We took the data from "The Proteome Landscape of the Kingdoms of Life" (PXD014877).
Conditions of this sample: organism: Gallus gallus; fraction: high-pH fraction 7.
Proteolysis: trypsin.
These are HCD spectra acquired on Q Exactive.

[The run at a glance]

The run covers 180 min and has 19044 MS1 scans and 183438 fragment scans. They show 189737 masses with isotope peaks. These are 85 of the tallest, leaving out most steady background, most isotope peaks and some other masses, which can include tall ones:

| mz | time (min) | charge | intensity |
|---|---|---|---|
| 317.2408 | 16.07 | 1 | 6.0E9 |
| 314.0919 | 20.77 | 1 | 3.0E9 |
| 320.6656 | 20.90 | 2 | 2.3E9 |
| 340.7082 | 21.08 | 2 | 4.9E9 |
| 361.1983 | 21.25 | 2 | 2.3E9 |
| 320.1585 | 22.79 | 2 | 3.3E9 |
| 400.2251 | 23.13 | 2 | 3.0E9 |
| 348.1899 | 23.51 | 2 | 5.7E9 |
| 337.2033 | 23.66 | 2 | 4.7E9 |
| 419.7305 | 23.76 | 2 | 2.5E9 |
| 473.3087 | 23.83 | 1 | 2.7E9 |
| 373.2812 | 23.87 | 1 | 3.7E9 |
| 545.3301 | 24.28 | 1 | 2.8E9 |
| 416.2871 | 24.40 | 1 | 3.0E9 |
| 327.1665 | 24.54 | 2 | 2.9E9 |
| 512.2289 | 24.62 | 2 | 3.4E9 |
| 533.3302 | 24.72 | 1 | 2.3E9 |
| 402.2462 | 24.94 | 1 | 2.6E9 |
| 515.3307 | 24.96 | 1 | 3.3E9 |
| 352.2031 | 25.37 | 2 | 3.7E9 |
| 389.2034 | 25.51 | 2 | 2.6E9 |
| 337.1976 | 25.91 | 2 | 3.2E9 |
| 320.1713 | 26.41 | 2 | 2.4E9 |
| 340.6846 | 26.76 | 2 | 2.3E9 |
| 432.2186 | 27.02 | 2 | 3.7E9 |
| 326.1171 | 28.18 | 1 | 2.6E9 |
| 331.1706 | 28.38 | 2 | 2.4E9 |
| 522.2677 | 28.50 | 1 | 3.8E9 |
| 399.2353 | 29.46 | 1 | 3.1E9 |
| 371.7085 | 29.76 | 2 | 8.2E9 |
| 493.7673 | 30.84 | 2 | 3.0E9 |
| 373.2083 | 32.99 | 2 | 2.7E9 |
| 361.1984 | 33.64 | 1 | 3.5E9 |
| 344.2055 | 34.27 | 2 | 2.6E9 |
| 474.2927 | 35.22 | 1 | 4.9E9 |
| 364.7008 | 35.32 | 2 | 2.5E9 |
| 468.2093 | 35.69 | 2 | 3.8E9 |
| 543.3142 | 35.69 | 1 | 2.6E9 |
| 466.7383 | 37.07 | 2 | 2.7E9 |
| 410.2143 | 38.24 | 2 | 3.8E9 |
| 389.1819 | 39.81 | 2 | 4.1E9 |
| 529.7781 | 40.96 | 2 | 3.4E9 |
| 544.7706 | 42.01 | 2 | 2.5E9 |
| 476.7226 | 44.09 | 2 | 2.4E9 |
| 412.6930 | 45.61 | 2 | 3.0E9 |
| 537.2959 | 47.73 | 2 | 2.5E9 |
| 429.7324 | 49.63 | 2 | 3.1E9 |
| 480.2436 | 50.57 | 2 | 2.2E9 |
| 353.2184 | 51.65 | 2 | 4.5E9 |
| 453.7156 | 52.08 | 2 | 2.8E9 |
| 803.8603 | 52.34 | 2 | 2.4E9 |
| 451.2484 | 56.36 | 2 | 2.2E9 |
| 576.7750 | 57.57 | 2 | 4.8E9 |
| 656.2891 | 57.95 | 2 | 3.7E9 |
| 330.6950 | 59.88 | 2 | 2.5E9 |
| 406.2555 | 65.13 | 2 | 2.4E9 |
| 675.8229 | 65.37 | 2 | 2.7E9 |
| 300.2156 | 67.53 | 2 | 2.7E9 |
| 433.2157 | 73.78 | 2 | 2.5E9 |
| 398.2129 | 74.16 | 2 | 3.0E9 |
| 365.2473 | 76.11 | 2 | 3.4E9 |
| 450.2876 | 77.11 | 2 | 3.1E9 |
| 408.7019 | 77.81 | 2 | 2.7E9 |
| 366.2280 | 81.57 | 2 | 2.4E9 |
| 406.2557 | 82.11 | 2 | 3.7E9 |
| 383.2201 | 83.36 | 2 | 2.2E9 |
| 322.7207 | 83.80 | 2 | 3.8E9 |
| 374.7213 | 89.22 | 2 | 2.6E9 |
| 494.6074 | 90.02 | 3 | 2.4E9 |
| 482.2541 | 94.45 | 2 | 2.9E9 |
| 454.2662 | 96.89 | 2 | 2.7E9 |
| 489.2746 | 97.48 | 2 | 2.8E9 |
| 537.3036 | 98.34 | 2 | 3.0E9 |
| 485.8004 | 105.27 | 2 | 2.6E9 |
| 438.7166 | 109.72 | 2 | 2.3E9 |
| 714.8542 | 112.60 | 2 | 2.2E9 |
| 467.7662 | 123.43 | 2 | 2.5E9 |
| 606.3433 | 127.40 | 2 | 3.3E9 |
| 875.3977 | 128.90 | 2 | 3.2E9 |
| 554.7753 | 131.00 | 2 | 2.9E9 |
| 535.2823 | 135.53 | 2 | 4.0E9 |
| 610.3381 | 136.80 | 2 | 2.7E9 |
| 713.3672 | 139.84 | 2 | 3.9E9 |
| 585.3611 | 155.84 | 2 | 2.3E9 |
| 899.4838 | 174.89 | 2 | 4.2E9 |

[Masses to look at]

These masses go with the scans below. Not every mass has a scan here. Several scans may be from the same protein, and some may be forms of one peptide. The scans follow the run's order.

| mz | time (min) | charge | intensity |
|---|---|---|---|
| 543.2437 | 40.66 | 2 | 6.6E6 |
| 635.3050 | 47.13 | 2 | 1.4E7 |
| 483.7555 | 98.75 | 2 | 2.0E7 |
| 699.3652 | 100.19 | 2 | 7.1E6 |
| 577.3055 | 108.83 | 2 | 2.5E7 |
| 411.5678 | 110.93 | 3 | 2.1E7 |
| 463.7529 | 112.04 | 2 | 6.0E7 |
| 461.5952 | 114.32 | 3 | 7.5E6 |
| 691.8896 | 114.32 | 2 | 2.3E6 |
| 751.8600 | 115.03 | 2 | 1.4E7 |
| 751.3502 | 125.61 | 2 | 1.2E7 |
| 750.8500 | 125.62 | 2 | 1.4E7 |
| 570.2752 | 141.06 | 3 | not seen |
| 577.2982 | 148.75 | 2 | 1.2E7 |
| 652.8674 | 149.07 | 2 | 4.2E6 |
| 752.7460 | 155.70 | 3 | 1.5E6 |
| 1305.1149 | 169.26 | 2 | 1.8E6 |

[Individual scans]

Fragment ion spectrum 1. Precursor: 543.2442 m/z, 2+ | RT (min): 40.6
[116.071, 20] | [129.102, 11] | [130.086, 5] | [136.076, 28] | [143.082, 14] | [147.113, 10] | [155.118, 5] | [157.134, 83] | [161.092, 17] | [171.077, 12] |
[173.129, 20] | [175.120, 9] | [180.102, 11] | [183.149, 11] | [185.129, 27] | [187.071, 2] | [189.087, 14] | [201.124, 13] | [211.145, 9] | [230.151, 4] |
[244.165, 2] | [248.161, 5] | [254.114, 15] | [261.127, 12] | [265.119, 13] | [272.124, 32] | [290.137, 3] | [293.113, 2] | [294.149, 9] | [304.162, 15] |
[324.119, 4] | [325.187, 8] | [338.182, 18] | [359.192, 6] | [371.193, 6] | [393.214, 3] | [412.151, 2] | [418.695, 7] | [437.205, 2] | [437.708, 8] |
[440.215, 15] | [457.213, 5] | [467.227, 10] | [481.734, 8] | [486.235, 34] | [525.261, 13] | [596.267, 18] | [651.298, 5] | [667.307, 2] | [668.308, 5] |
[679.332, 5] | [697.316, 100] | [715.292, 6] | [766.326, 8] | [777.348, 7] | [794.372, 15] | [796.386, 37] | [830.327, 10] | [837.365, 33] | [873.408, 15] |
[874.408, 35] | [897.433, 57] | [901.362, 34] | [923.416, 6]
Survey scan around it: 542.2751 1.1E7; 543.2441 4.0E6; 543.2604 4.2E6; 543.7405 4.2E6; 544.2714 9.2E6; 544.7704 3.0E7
Matches:
1. AIADEEYM[+15.9949]K	99%
Protein: N-myc and STAT interactor (A0A8V0XYT6)
Marked peaks: 147.113 (y1 +K); 294.149 (y2 +M[+15.9949]); 457.213 (y3 +Y); 715.292 (y5 +EE); 830.327 (y6 +D); 901.362 (y7 +A); 185.129 (b2 +AI); 371.193 (b4 +AD); 129.102 (y1-18); 130.086 (y1-17); 230.151 (y2-64); 393.214 (y3-64); 651.298 (y5-64); 766.326 (y6-64); 837.365 (y7-64); 157.134 (a2); 136.076 (imm. Y)
Another precursor seems to contribute: STTVTEEYR/2 at m/z 543.26, with 175.120 (y1); 189.087 (b2); 290.137 (b3); 338.182 (y2); 467.227 (y3); 596.267 (y4); 697.316 (y5); 796.386 (y6); 897.433 (y7)

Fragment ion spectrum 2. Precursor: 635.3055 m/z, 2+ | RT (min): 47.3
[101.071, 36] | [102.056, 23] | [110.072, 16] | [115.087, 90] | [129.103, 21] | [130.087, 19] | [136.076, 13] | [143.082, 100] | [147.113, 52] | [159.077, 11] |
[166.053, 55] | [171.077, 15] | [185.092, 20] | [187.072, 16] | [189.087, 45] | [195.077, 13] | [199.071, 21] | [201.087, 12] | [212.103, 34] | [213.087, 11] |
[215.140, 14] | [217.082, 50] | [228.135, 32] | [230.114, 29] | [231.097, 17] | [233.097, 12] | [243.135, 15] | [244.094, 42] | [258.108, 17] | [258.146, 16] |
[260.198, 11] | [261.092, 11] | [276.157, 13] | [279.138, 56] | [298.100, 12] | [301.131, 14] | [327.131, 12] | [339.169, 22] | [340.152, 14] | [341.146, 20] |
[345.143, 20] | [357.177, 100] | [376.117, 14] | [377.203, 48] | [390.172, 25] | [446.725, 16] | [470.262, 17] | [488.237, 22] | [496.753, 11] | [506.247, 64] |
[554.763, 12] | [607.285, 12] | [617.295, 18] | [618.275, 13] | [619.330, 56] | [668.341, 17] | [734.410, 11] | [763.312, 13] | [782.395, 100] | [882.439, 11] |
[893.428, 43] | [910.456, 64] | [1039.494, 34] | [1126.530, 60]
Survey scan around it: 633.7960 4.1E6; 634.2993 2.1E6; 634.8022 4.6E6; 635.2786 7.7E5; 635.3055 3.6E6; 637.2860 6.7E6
Matches:
1. AASEQYIETEK with an M+1 precursor	99%
Protein: Intersectin 2 (ITSN2, A0A8V0XUR7)
Marked peaks: 147.113 (y1 +K); 276.157 (y2 +E); 377.203 (y3 +T); 506.247 (y4 +E); 619.330 (y5 +I); 782.395 (y6 +Y); 910.456 (y7 +Q); 1039.494 (y8 +E); 1126.530 (y9 +S); 143.082 (b2 +AA); 230.114 (b3 +S); 129.103 (y1-18); 130.087 (y1-17); 258.146 (y2-18); 488.237 (y4-18); 893.428 (y7-17); 446.725 (y7-18^2); 554.763 (y9-18^2); 212.103 (b3-18); 341.146 (b4-18); 115.087 (a2); 159.077 (int(AS)); 189.087 (int(SE-28)); 199.071 (int(SE-18)); 213.087 (int(ET-18)); 215.140 (int(IE-28)); 217.082 (int(SE)); 231.097 (int(ET)); 243.135 (int(IE)); 258.108 (int(EQ)); 327.131 (int(SEQ-18)); 345.143 (int(SEQ)); 101.071 (imm. Q); 102.056 (imm. E); 136.076 (imm. Y)

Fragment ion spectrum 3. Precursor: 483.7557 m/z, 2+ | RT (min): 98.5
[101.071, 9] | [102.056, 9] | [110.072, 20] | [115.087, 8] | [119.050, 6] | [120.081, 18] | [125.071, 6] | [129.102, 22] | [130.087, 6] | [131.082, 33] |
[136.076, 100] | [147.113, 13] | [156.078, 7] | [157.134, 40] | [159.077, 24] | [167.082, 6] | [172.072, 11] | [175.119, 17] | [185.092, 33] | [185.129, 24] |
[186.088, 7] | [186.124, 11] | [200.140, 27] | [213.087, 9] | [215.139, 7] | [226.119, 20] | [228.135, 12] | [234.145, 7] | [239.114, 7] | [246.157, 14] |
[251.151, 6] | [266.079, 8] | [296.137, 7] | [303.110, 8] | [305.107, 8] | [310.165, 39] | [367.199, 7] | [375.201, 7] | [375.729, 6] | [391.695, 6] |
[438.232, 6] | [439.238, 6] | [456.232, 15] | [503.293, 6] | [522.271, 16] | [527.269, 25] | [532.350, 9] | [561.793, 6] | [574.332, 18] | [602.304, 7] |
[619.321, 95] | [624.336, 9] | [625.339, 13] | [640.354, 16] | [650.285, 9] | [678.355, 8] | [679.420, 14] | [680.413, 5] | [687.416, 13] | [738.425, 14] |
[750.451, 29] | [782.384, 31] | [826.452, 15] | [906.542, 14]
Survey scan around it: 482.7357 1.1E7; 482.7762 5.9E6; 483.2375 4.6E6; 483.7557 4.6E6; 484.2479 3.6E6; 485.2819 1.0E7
Matches:
1. ALYPFEAR	90%
Protein: Intersectin 2 (ITSN2, A0A8V0XUR7)
Marked peaks: 175.119 (y1 +R); 246.157 (y2 +A); 375.201 (y3 +E); 522.271 (y4 +F); 619.321 (y5 +P); 310.165 (y5^2); 782.384 (y6 +Y); 391.695 (y6^2); 185.129 (b2 +AL); 439.238 (y7-18^2); 157.134 (a2); 102.056 (imm. E); 120.081 (imm. F); 136.076 (imm. Y)

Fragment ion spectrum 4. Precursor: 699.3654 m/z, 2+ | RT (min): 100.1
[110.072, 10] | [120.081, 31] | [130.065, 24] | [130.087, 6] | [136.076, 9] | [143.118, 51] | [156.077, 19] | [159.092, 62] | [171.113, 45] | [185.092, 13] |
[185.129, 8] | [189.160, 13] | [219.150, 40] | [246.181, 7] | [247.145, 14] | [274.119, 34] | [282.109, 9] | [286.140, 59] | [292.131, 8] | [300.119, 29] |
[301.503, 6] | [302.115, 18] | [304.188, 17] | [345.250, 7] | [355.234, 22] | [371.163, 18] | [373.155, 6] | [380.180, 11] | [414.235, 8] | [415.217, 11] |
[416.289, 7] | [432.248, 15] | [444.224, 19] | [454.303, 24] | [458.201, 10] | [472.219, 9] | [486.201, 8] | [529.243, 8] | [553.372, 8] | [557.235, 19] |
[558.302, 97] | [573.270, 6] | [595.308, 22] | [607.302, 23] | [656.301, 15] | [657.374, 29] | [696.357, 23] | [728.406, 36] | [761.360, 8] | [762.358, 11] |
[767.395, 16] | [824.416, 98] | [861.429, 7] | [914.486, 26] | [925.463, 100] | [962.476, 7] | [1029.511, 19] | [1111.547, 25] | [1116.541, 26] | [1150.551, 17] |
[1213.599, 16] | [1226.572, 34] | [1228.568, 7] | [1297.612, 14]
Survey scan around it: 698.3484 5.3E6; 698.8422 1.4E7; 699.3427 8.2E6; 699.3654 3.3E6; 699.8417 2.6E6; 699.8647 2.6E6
Matches:
1. IAPSDWAVPQASR	99%
Protein: Intersectin 2 (ITSN2, A0A8V0XUR7)
Marked peaks: 558.302 (y5); 657.374 (y6 +V); 728.406 (y7 +A); 914.486 (y8 +W); 1029.511 (y9 +D); 1116.541 (y10 +S); 1213.599 (y11 +P); 607.302 (y11^2); 185.129 (b2 +IA); 444.224 (y4-17); 282.109 (int(PSD-18)); 300.119 (int(PSD)); 472.219 (int(DWAV)); 486.201 (int(PSDW)); 557.235 (int(PSDWA)); 656.301 (int(PSDWAV)); 159.092 (imm. W)

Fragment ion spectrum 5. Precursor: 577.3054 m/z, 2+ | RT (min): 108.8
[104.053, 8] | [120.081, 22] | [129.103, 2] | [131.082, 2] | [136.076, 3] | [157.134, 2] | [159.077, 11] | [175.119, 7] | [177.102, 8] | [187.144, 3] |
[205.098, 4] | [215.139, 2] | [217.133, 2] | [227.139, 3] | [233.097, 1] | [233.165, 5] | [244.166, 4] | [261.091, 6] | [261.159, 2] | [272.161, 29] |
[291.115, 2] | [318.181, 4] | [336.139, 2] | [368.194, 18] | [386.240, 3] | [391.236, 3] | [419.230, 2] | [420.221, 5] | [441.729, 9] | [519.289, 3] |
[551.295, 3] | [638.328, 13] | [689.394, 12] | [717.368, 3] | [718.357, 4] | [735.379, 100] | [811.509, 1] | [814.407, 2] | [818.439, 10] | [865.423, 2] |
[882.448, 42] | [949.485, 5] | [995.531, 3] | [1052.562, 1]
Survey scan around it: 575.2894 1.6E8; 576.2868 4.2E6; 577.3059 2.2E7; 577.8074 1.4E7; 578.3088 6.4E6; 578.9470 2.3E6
Matches:
1. TGIFPSNYVR	99%
Protein: Intersectin 2 (ITSN2, A0A8V0XUR7)
Marked peaks: 175.119 (y1 +R); 551.295 (y4 +NYV); 638.328 (y5 +S); 735.379 (y6 +P); 368.194 (y6^2); 882.448 (y7 +F); 441.729 (y7^2); 995.531 (y8 +I); 1052.562 (y9 +G); 159.077 (b2 +TG); 272.161 (b3 +I); 419.230 (b4 +F); 420.221 (y3-17); 718.357 (y6-17); 865.423 (y7-17); 131.082 (a2); 244.166 (a3); 391.236 (a4); 233.165 (int(IF-28)); 261.159 (int(IF)); 318.181 (int(GIF)); 120.081 (imm. F); 136.076 (imm. Y)

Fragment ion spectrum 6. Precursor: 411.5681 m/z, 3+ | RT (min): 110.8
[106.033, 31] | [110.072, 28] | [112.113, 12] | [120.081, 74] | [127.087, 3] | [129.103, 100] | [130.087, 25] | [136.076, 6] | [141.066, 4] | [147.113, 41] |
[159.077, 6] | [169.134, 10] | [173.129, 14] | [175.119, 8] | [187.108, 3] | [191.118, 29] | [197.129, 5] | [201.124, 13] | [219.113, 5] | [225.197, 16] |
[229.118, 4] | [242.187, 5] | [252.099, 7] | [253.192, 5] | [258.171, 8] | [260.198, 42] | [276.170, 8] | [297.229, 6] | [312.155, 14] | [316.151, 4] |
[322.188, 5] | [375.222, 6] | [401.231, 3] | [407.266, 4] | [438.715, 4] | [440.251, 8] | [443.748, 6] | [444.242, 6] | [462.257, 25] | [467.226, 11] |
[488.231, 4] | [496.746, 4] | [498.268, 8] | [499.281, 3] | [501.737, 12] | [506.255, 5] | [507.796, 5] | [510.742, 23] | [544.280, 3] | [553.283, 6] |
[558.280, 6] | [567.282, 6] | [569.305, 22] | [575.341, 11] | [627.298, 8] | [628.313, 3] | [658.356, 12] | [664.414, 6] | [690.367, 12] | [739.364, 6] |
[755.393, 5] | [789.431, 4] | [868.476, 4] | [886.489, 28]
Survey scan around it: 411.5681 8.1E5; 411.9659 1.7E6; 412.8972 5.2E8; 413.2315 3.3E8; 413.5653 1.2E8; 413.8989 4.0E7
Matches:
1. AFKPVDLSDLK	99%
Protein: Mapk-regulated corepressor-interacting protein 1 (MCRIP1, Q5ZIU1)
Marked peaks: 147.113 (y1 +K); 260.198 (y2 +L); 375.222 (y3 +D); 462.257 (y4 +S); 575.341 (y5 +L); 690.367 (y6 +D); 789.431 (y7 +V); 886.489 (y8 +P); 443.748 (y8^2); 507.796 (y9^2 +K); 219.113 (b2 +AF); 658.356 (b6); 129.103 (y1-18); 130.087 (y1-17); 242.187 (y2-18); 444.242 (y4-18); 868.476 (y8-18); 499.281 (y9-17^2); 191.118 (a2); 169.134 (int(PV-28)); 173.129 (int(LS-28)); 197.129 (int(PV)); 201.124 (int(LS)); 229.118 (int(DL)); 276.170 (int(FK)); 312.155 (int(PVD)); 316.151 (int(DLS)); 440.251 (int(KPVD)); 627.298 (int(PVDLSD)); 120.081 (imm. F)

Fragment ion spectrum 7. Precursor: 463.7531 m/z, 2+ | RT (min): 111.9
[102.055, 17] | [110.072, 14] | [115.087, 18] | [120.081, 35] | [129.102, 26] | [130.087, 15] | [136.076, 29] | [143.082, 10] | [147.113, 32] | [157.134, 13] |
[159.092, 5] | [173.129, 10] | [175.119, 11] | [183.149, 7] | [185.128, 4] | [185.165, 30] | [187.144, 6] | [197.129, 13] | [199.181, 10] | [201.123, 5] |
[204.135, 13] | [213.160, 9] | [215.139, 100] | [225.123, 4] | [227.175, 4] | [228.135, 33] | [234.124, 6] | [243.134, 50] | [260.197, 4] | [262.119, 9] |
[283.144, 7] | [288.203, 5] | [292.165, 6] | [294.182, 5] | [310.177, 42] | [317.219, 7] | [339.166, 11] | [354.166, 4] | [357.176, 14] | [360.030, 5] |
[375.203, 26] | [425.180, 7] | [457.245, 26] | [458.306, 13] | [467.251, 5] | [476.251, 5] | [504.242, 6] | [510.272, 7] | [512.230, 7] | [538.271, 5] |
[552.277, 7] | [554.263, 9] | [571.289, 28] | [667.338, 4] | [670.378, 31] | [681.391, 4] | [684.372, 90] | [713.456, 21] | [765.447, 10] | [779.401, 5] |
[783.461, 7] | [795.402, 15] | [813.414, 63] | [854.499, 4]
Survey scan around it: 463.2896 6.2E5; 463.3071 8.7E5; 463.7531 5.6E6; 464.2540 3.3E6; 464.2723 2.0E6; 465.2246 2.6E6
Matches:
1. LELNFYK	99%
Protein: N-myc and STAT interactor (A0A8V0XYT6)
Marked peaks: 147.113 (y1 +K); 310.177 (y2 +Y); 457.245 (y3 +F); 571.289 (y4 +N); 684.372 (y5 +L); 813.414 (y6 +E); 243.134 (b2 +LE); 129.102 (y1-18); 130.087 (y1-17); 292.165 (y2-18); 554.263 (y4-17); 795.402 (y6-18); 225.123 (b2-18); 215.139 (a2); 228.135 (int(LN)); 234.124 (int(NF-28)); 262.119 (int(NF)); 339.166 (int(ELN-18)); 357.176 (int(ELN)); 375.203 (int(LNF)); 425.180 (int(NFY)); 504.242 (int(ELNF)); 102.055 (imm. E); 120.081 (imm. F); 136.076 (imm. Y)

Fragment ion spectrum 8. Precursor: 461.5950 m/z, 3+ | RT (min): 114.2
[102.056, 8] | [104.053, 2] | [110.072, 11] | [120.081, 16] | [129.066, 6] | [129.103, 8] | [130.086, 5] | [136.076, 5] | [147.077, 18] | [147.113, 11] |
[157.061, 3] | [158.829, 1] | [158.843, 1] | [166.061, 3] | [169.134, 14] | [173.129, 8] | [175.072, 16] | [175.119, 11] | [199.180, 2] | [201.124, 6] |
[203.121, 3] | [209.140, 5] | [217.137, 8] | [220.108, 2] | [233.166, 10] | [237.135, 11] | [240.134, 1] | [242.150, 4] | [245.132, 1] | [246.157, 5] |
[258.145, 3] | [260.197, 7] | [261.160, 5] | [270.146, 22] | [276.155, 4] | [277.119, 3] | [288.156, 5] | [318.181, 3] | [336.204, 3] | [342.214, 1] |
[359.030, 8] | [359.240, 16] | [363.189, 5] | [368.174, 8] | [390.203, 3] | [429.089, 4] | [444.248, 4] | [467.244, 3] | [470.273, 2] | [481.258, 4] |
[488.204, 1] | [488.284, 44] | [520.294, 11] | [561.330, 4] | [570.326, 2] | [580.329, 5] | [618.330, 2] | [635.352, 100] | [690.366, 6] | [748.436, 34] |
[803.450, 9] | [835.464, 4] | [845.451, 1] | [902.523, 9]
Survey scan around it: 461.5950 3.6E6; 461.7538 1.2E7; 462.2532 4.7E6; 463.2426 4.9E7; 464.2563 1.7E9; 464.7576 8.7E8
Matches:
1. LMVHVIEATELK	99%
Protein: Intersectin 2 (ITSN2, A0A8V0XUR7)
Marked peaks: 147.113 (y1 +K); 260.197 (y2 +L); 561.330 (y5 +ATE); 690.366 (y6 +E); 803.450 (y7 +I); 902.523 (y8 +V); 520.294 (y9^2 +H); 635.352 (y11^2 +MV); 245.132 (b2 +LM); 481.258 (b4 +VH); 580.329 (b5 +V); 129.103 (y1-18); 130.086 (y1-17); 237.135 (y4-17^2); 217.137 (a2); 336.204 (int(VHV)); 368.174 (int(MVH)); 467.244 (int(MVHV)); 102.056 (imm. E); 104.053 (imm. M); 110.072 (imm. H)

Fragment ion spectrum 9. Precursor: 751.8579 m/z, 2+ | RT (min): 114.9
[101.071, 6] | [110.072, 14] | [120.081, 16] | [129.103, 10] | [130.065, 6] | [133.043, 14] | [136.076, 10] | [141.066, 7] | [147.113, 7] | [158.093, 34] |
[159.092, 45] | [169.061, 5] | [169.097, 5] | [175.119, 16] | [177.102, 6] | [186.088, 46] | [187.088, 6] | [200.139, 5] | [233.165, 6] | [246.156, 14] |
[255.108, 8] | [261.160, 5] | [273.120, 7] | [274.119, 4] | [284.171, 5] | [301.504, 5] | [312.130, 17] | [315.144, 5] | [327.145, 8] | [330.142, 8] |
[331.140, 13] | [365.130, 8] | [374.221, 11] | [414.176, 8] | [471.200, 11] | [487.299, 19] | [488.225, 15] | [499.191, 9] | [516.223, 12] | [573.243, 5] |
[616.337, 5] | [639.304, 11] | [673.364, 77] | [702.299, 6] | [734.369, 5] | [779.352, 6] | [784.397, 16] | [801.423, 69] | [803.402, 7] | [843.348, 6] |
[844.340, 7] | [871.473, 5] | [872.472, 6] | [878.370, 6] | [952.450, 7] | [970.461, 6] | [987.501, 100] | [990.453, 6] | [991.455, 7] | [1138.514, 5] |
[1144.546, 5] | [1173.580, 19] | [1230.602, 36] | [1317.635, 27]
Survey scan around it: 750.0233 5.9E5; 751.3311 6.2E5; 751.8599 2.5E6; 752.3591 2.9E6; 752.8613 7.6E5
Matches:
1. NASGWWQGELQAR	99%
Protein: Intersectin 2 (ITSN2, A0A8V0XUR7)
Marked peaks: 175.119 (y1 +R); 246.156 (y2 +A); 487.299 (y4 +LQ); 616.337 (y5 +E); 673.364 (y6 +G); 801.423 (y7 +Q); 987.501 (y8 +W); 1173.580 (y9 +W); 1230.602 (y10 +G); 1317.635 (y11 +S); 186.088 (b2 +NA); 273.120 (b3 +S); 330.142 (b4 +G); 516.223 (b5 +W); 702.299 (b6 +W); 784.397 (y7-17); 169.061 (b2-17); 255.108 (b3-18); 312.130 (b4-18); 499.191 (b5-17); 158.093 (a2); 488.225 (a5); 315.144 (int(WQ)); 331.140 (int(SGW)); 101.071 (imm. Q); 159.092 (imm. W)

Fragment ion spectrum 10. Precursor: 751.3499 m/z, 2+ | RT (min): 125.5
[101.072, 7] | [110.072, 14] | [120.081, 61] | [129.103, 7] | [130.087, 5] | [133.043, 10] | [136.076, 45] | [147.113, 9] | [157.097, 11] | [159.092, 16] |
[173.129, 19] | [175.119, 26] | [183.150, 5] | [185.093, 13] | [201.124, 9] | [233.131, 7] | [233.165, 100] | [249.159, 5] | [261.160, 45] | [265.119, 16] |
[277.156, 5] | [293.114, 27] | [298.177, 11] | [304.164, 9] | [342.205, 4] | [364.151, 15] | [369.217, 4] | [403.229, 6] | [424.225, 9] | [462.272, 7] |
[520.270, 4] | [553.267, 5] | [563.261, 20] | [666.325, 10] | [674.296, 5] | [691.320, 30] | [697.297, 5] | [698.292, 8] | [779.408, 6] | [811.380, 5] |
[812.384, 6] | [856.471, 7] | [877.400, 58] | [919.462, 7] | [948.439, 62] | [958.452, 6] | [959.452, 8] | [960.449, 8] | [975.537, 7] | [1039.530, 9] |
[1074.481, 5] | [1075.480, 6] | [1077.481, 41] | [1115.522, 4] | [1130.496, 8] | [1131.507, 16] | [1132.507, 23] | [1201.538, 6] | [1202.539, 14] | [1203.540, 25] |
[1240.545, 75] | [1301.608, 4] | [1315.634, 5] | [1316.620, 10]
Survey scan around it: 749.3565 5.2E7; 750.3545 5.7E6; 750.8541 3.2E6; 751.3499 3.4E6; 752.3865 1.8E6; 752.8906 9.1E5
Matches:
1. FIYEAWQC[+57.0215]VER with an M+1 precursor	99%
Protein: Mapk-regulated corepressor-interacting protein 1 (MCRIP1, Q5ZIU1)
Marked peaks: 175.119 (y1 +R); 304.164 (y2 +E); 403.229 (y3 +V); 563.261 (y4 +C[+57.0215]); 691.320 (y5 +Q); 877.400 (y6 +W); 948.439 (y7 +A); 1077.481 (y8 +E); 1240.545 (y9 +Y); 261.160 (b2 +FI); 424.225 (b3 +Y); 553.267 (b4 +E); 674.296 (y5-17); 233.165 (a2); 249.159 (int(IY-28)); 265.119 (int(YE-28)); 277.156 (int(IY)); 293.114 (int(YE)); 364.151 (int(YEA)); 101.072 (imm. Q); 120.081 (imm. F); 133.043 (imm. C(cam)); 136.076 (imm. Y); 159.092 (imm. W)

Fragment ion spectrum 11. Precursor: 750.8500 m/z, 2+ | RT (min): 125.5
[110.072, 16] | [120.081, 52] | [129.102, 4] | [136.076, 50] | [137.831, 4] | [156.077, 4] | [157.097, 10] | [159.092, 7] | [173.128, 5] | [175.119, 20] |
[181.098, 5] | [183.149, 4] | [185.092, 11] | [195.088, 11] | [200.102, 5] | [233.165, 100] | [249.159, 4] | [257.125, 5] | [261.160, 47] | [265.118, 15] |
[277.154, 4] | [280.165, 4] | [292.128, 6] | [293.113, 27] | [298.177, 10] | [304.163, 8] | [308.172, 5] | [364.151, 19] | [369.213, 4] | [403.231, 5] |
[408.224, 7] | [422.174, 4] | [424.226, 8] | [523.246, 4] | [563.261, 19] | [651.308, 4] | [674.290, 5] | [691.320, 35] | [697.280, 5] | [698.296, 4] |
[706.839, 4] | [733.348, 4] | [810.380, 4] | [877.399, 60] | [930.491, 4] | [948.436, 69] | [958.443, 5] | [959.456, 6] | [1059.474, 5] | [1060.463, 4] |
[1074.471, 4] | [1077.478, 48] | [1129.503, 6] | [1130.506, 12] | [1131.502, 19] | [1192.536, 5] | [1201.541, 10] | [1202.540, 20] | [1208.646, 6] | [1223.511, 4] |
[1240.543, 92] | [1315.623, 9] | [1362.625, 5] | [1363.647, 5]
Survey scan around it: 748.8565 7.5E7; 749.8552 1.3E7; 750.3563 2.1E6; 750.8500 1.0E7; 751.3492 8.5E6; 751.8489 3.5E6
Matches:
1. FIYEAWQC[+57.0215]VER	99%
Protein: Mapk-regulated corepressor-interacting protein 1 (MCRIP1, Q5ZIU1)
Marked peaks: 175.119 (y1 +R); 304.163 (y2 +E); 403.231 (y3 +V); 563.261 (y4 +C[+57.0215]); 691.320 (y5 +Q); 877.399 (y6 +W); 948.436 (y7 +A); 1077.478 (y8 +E); 1240.543 (y9 +Y); 261.160 (b2 +FI); 424.226 (b3 +Y); 810.380 (b6 +EAW); 674.290 (y5-17); 1059.474 (y8-18); 1060.463 (y8-17); 1223.511 (y9-17); 233.165 (a2); 249.159 (int(IY-28)); 265.118 (int(YE-28)); 277.154 (int(IY)); 293.113 (int(YE)); 364.151 (int(YEA)); 120.081 (imm. F); 136.076 (imm. Y); 159.092 (imm. W)

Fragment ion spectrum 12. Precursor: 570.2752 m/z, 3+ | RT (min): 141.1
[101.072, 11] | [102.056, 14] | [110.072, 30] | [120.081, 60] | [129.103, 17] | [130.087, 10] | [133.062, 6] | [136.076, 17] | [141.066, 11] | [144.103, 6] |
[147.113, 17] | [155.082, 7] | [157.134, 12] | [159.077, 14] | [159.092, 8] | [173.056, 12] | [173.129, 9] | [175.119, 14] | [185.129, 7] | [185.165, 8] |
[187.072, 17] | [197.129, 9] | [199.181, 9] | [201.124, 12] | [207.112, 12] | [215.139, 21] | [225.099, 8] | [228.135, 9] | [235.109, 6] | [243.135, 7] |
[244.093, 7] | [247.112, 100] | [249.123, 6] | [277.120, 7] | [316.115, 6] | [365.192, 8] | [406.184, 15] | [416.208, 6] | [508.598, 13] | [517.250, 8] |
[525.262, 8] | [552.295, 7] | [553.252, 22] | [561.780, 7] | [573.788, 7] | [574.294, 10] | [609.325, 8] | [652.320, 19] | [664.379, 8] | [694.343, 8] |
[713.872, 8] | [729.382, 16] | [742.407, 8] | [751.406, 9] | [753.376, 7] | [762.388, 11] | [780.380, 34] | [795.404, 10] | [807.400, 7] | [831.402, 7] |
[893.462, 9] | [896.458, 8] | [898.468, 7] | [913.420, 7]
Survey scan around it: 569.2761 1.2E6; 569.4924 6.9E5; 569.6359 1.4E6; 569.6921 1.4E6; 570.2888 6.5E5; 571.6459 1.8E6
Matches:
1. ADEFVLAMHLTDM[+15.9949]AK with an M+1 precursor	99%
Protein: Intersectin 2 (ITSN2, A0A8V0XUR7)
Marked peaks: 147.113 (y1 +K); 365.192 (y3 +M[+15.9949]A); 694.343 (y6 +LTD); 831.402 (y7 +H); 416.208 (y7^2); 517.250 (y9^2 +AM); 573.788 (y10^2 +L); 187.072 (b2 +AD); 316.115 (b3 +E); 129.103 (y1-18); 130.087 (y1-17); 201.124 (y2-17); 159.077 (a2); 102.056 (imm. E); 110.072 (imm. H); 120.081 (imm. F); 574.294 (y10^2 M+1)

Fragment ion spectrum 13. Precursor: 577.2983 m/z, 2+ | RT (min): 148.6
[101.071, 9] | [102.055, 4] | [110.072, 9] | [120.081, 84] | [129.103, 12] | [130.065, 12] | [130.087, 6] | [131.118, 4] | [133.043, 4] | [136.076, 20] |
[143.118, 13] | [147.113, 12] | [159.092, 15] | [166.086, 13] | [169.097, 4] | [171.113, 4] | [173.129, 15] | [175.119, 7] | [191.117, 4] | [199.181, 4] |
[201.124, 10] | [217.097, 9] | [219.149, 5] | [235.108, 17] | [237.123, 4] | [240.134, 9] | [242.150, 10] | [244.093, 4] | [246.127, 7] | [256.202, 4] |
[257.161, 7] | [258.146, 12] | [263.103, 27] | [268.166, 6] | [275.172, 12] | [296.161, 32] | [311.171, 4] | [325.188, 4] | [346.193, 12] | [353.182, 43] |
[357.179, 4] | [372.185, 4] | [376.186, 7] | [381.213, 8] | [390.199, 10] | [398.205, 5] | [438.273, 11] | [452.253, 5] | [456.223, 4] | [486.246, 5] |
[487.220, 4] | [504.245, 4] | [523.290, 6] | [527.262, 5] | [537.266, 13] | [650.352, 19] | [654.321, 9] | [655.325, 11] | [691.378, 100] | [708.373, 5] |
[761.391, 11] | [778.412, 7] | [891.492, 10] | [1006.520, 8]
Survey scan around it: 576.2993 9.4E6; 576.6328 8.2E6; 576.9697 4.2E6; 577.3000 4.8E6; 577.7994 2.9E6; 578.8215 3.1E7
Matches:
1. FDLQLFDQK	99%
Protein: Intersectin 2 (ITSN2, A0A8V0XUR7)
Marked peaks: 147.113 (y1 +K); 275.172 (y2 +Q); 390.199 (y3 +D); 537.266 (y4 +F); 650.352 (y5 +L); 778.412 (y6 +Q); 891.492 (y7 +L); 1006.520 (y8 +D); 263.103 (b2 +FD); 376.186 (b3 +L); 504.245 (b4 +Q); 129.103 (y1-18); 130.087 (y1-17); 257.161 (y2-18); 258.146 (y2-17); 372.185 (y3-18); 487.220 (b4-17); 235.108 (a2); 357.179 (int(DLQ)); 101.071 (imm. Q); 120.081 (imm. F)

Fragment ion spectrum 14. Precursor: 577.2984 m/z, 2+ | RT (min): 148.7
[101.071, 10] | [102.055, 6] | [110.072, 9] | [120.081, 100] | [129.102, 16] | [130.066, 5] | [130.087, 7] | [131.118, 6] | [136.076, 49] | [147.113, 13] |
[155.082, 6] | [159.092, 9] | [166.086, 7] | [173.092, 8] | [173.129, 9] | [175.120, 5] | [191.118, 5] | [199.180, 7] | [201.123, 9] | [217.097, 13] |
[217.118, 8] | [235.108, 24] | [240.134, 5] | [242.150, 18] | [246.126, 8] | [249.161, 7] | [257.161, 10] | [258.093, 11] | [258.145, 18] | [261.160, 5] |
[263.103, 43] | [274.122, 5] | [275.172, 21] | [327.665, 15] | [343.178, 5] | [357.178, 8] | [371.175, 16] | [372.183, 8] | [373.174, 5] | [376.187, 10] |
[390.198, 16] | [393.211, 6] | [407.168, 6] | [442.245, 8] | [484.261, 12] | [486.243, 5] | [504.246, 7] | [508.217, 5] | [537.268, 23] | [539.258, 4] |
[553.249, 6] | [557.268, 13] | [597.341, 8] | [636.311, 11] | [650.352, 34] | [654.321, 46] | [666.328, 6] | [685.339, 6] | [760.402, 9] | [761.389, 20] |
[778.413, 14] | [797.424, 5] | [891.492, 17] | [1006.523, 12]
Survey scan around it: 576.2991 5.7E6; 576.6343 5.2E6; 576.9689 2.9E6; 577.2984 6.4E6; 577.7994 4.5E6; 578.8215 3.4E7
Same precursor as scan 13 and at about the same time. Shared peaks include scan 13's y1, y2, y3, y4, y5, y6, y7 and y8.
Matches:
1. FDLQLFDQK	99%
Protein: Intersectin 2 (ITSN2, A0A8V0XUR7)
Marked peaks: 147.113 (y1 +K); 275.172 (y2 +Q); 390.198 (y3 +D); 537.268 (y4 +F); 650.352 (y5 +L); 778.413 (y6 +Q); 891.492 (y7 +L); 1006.523 (y8 +D); 263.103 (b2 +FD); 376.187 (b3 +L); 504.246 (b4 +Q); 129.102 (y1-18); 130.087 (y1-17); 257.161 (y2-18); 258.145 (y2-17); 373.174 (y3-17); 760.402 (y6-18); 761.389 (y6-17); 235.108 (a2); 242.150 (int(LQ)); 261.160 (int(LF)); 357.178 (int(DLQ)); 101.071 (imm. Q); 120.081 (imm. F)

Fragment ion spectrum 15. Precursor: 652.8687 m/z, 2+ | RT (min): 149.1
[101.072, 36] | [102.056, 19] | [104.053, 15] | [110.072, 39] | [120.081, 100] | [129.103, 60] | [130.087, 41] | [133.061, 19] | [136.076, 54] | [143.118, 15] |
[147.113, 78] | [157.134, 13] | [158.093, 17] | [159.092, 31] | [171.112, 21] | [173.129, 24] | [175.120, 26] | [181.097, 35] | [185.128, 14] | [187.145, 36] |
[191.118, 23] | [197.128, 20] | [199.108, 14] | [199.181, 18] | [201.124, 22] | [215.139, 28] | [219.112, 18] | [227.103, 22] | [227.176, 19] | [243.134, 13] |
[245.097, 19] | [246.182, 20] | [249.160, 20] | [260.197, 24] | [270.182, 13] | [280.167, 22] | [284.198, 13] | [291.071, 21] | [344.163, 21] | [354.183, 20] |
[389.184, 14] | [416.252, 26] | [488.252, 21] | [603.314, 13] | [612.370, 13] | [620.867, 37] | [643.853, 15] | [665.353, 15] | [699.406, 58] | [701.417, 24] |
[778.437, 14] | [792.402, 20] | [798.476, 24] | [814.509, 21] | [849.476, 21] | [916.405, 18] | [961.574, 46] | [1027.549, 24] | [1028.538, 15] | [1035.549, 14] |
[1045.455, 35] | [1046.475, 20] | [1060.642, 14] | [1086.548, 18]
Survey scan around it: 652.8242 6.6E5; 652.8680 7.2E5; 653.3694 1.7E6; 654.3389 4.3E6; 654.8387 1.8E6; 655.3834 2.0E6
Matches:
1. M[+15.9949]PVFLNEVLVK	99%
Protein: Intersectin 2 (ITSN2, A0A8V0XUR7)
Marked peaks: 147.113 (y1 +K); 246.182 (y2 +V); 701.417 (y6); 814.509 (y7 +L); 961.574 (y8 +F); 1060.642 (y9 +V); 245.097 (b2 +M[+15.9949]P); 344.163 (b3 +V); 129.103 (y1-18); 130.087 (y1-17); 181.097 (b2-64); 280.167 (b3-64); 620.867 (p-64^2); 102.056 (imm. E); 104.053 (imm. M); 120.081 (imm. F)

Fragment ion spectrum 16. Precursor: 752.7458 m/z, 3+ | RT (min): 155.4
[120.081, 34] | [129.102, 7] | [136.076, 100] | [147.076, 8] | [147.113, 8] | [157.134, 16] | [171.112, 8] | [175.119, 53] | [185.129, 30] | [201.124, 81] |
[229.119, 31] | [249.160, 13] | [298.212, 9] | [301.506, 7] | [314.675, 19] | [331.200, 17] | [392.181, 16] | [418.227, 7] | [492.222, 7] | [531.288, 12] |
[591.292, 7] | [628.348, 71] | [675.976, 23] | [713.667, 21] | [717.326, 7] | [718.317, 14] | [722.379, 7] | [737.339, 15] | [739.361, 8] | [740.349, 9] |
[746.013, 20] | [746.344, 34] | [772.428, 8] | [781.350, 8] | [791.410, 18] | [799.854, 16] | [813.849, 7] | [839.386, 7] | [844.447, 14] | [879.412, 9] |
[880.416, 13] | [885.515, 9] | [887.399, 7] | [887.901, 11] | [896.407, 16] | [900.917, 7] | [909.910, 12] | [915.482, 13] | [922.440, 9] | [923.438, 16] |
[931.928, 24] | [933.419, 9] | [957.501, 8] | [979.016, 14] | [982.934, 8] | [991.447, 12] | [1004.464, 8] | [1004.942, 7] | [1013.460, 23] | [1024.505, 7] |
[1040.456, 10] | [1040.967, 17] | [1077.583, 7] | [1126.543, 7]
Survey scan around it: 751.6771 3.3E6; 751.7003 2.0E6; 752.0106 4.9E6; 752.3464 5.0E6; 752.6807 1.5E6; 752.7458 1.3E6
Matches:
1. ALLPPTVSLSTTSAASEPLSPSK with an M+2 precursor	90%
Protein: Intersectin 2 (ITSN2, A0A8V0XUR7)
Marked peaks: 147.113 (y1 +K); 331.200 (y3 +PS); 418.227 (y4 +S); 844.447 (y8); 915.482 (y9 +A); 979.016 (y20^2); 185.129 (b2 +AL); 298.212 (b3 +L); 129.102 (y1-18); 157.134 (a2)

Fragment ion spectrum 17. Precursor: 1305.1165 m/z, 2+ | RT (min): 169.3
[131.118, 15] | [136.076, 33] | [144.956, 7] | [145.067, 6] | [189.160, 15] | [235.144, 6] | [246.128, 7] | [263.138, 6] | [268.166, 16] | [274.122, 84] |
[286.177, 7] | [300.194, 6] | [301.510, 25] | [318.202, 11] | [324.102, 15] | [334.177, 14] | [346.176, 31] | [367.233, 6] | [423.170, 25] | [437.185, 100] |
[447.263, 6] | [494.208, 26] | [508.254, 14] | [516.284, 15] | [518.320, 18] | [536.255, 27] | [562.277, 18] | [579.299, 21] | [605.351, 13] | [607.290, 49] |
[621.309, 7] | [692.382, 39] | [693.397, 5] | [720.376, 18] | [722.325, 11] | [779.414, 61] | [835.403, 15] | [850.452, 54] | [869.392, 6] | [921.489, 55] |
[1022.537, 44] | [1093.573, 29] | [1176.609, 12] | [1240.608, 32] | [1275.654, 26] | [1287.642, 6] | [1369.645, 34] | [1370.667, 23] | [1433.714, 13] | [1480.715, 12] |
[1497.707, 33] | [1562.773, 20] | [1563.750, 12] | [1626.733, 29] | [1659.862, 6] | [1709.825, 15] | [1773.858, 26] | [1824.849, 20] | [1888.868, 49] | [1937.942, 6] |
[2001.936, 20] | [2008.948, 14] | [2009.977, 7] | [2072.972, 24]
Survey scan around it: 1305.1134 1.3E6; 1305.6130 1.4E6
Matches: no peptide assigned

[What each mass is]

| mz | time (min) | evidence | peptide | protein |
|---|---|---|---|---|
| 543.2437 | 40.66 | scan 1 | AIADEEYM[+15.9949]K | N-myc and STAT interactor (A0A8V0XYT6) |
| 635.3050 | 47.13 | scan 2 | AASEQYIETEK with an M+1 precursor | ITSN2 |
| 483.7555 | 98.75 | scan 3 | ALYPFEAR | ITSN2 |
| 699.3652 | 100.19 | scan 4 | IAPSDWAVPQASR | ITSN2 |
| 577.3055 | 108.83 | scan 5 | TGIFPSNYVR | ITSN2 |
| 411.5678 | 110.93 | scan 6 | AFKPVDLSDLK | MCRIP1 |
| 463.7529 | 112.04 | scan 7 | LELNFYK | N-myc and STAT interactor (A0A8V0XYT6) |
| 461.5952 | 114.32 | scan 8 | LMVHVIEATELK | ITSN2 |
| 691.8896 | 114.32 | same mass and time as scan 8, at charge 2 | LMVHVIEATELK | ITSN2 |
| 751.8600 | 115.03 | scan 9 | NASGWWQGELQAR | ITSN2 |
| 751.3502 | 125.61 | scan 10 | FIYEAWQC[+57.0215]VER with an M+1 precursor | MCRIP1 |
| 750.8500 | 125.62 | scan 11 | FIYEAWQC[+57.0215]VER | MCRIP1 |
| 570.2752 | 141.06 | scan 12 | ADEFVLAMHLTDM[+15.9949]AK with an M+1 precursor | ITSN2 |
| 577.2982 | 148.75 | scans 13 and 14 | FDLQLFDQK | ITSN2 |
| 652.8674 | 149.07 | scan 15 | M[+15.9949]PVFLNEVLVK | ITSN2 |
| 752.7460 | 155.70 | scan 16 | ALLPPTVSLSTTSAASEPLSPSK with an M+2 precursor | ITSN2 |
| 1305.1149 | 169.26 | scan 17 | no label | - |

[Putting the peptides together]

- Scans 1 and 7: 2 peptides of N-myc and STAT interactor (A0A8V0XYT6). These scans cover residues 59-67 and 270-276 of its 402 residues.
- Scans 2, 3, 4, 5, 8, 9, 12, 13, 14, 15 and 16: 10 peptides of Intersectin 2 (ITSN2, A0A8V0XUR7). These scans cover residues 232-244, 298-312, 815-822, 879-901, 1074-1083, 1134-1146, 1595-1605, 1645-1655, 1675-1686 and 1790-1798 of its 1801 residues.
- Scans 6, 10 and 11: 2 peptides of Mapk-regulated corepressor-interacting protein 1 (MCRIP1, Q5ZIU1). These scans cover residues 39-49 and 76-86 of its 96 residues.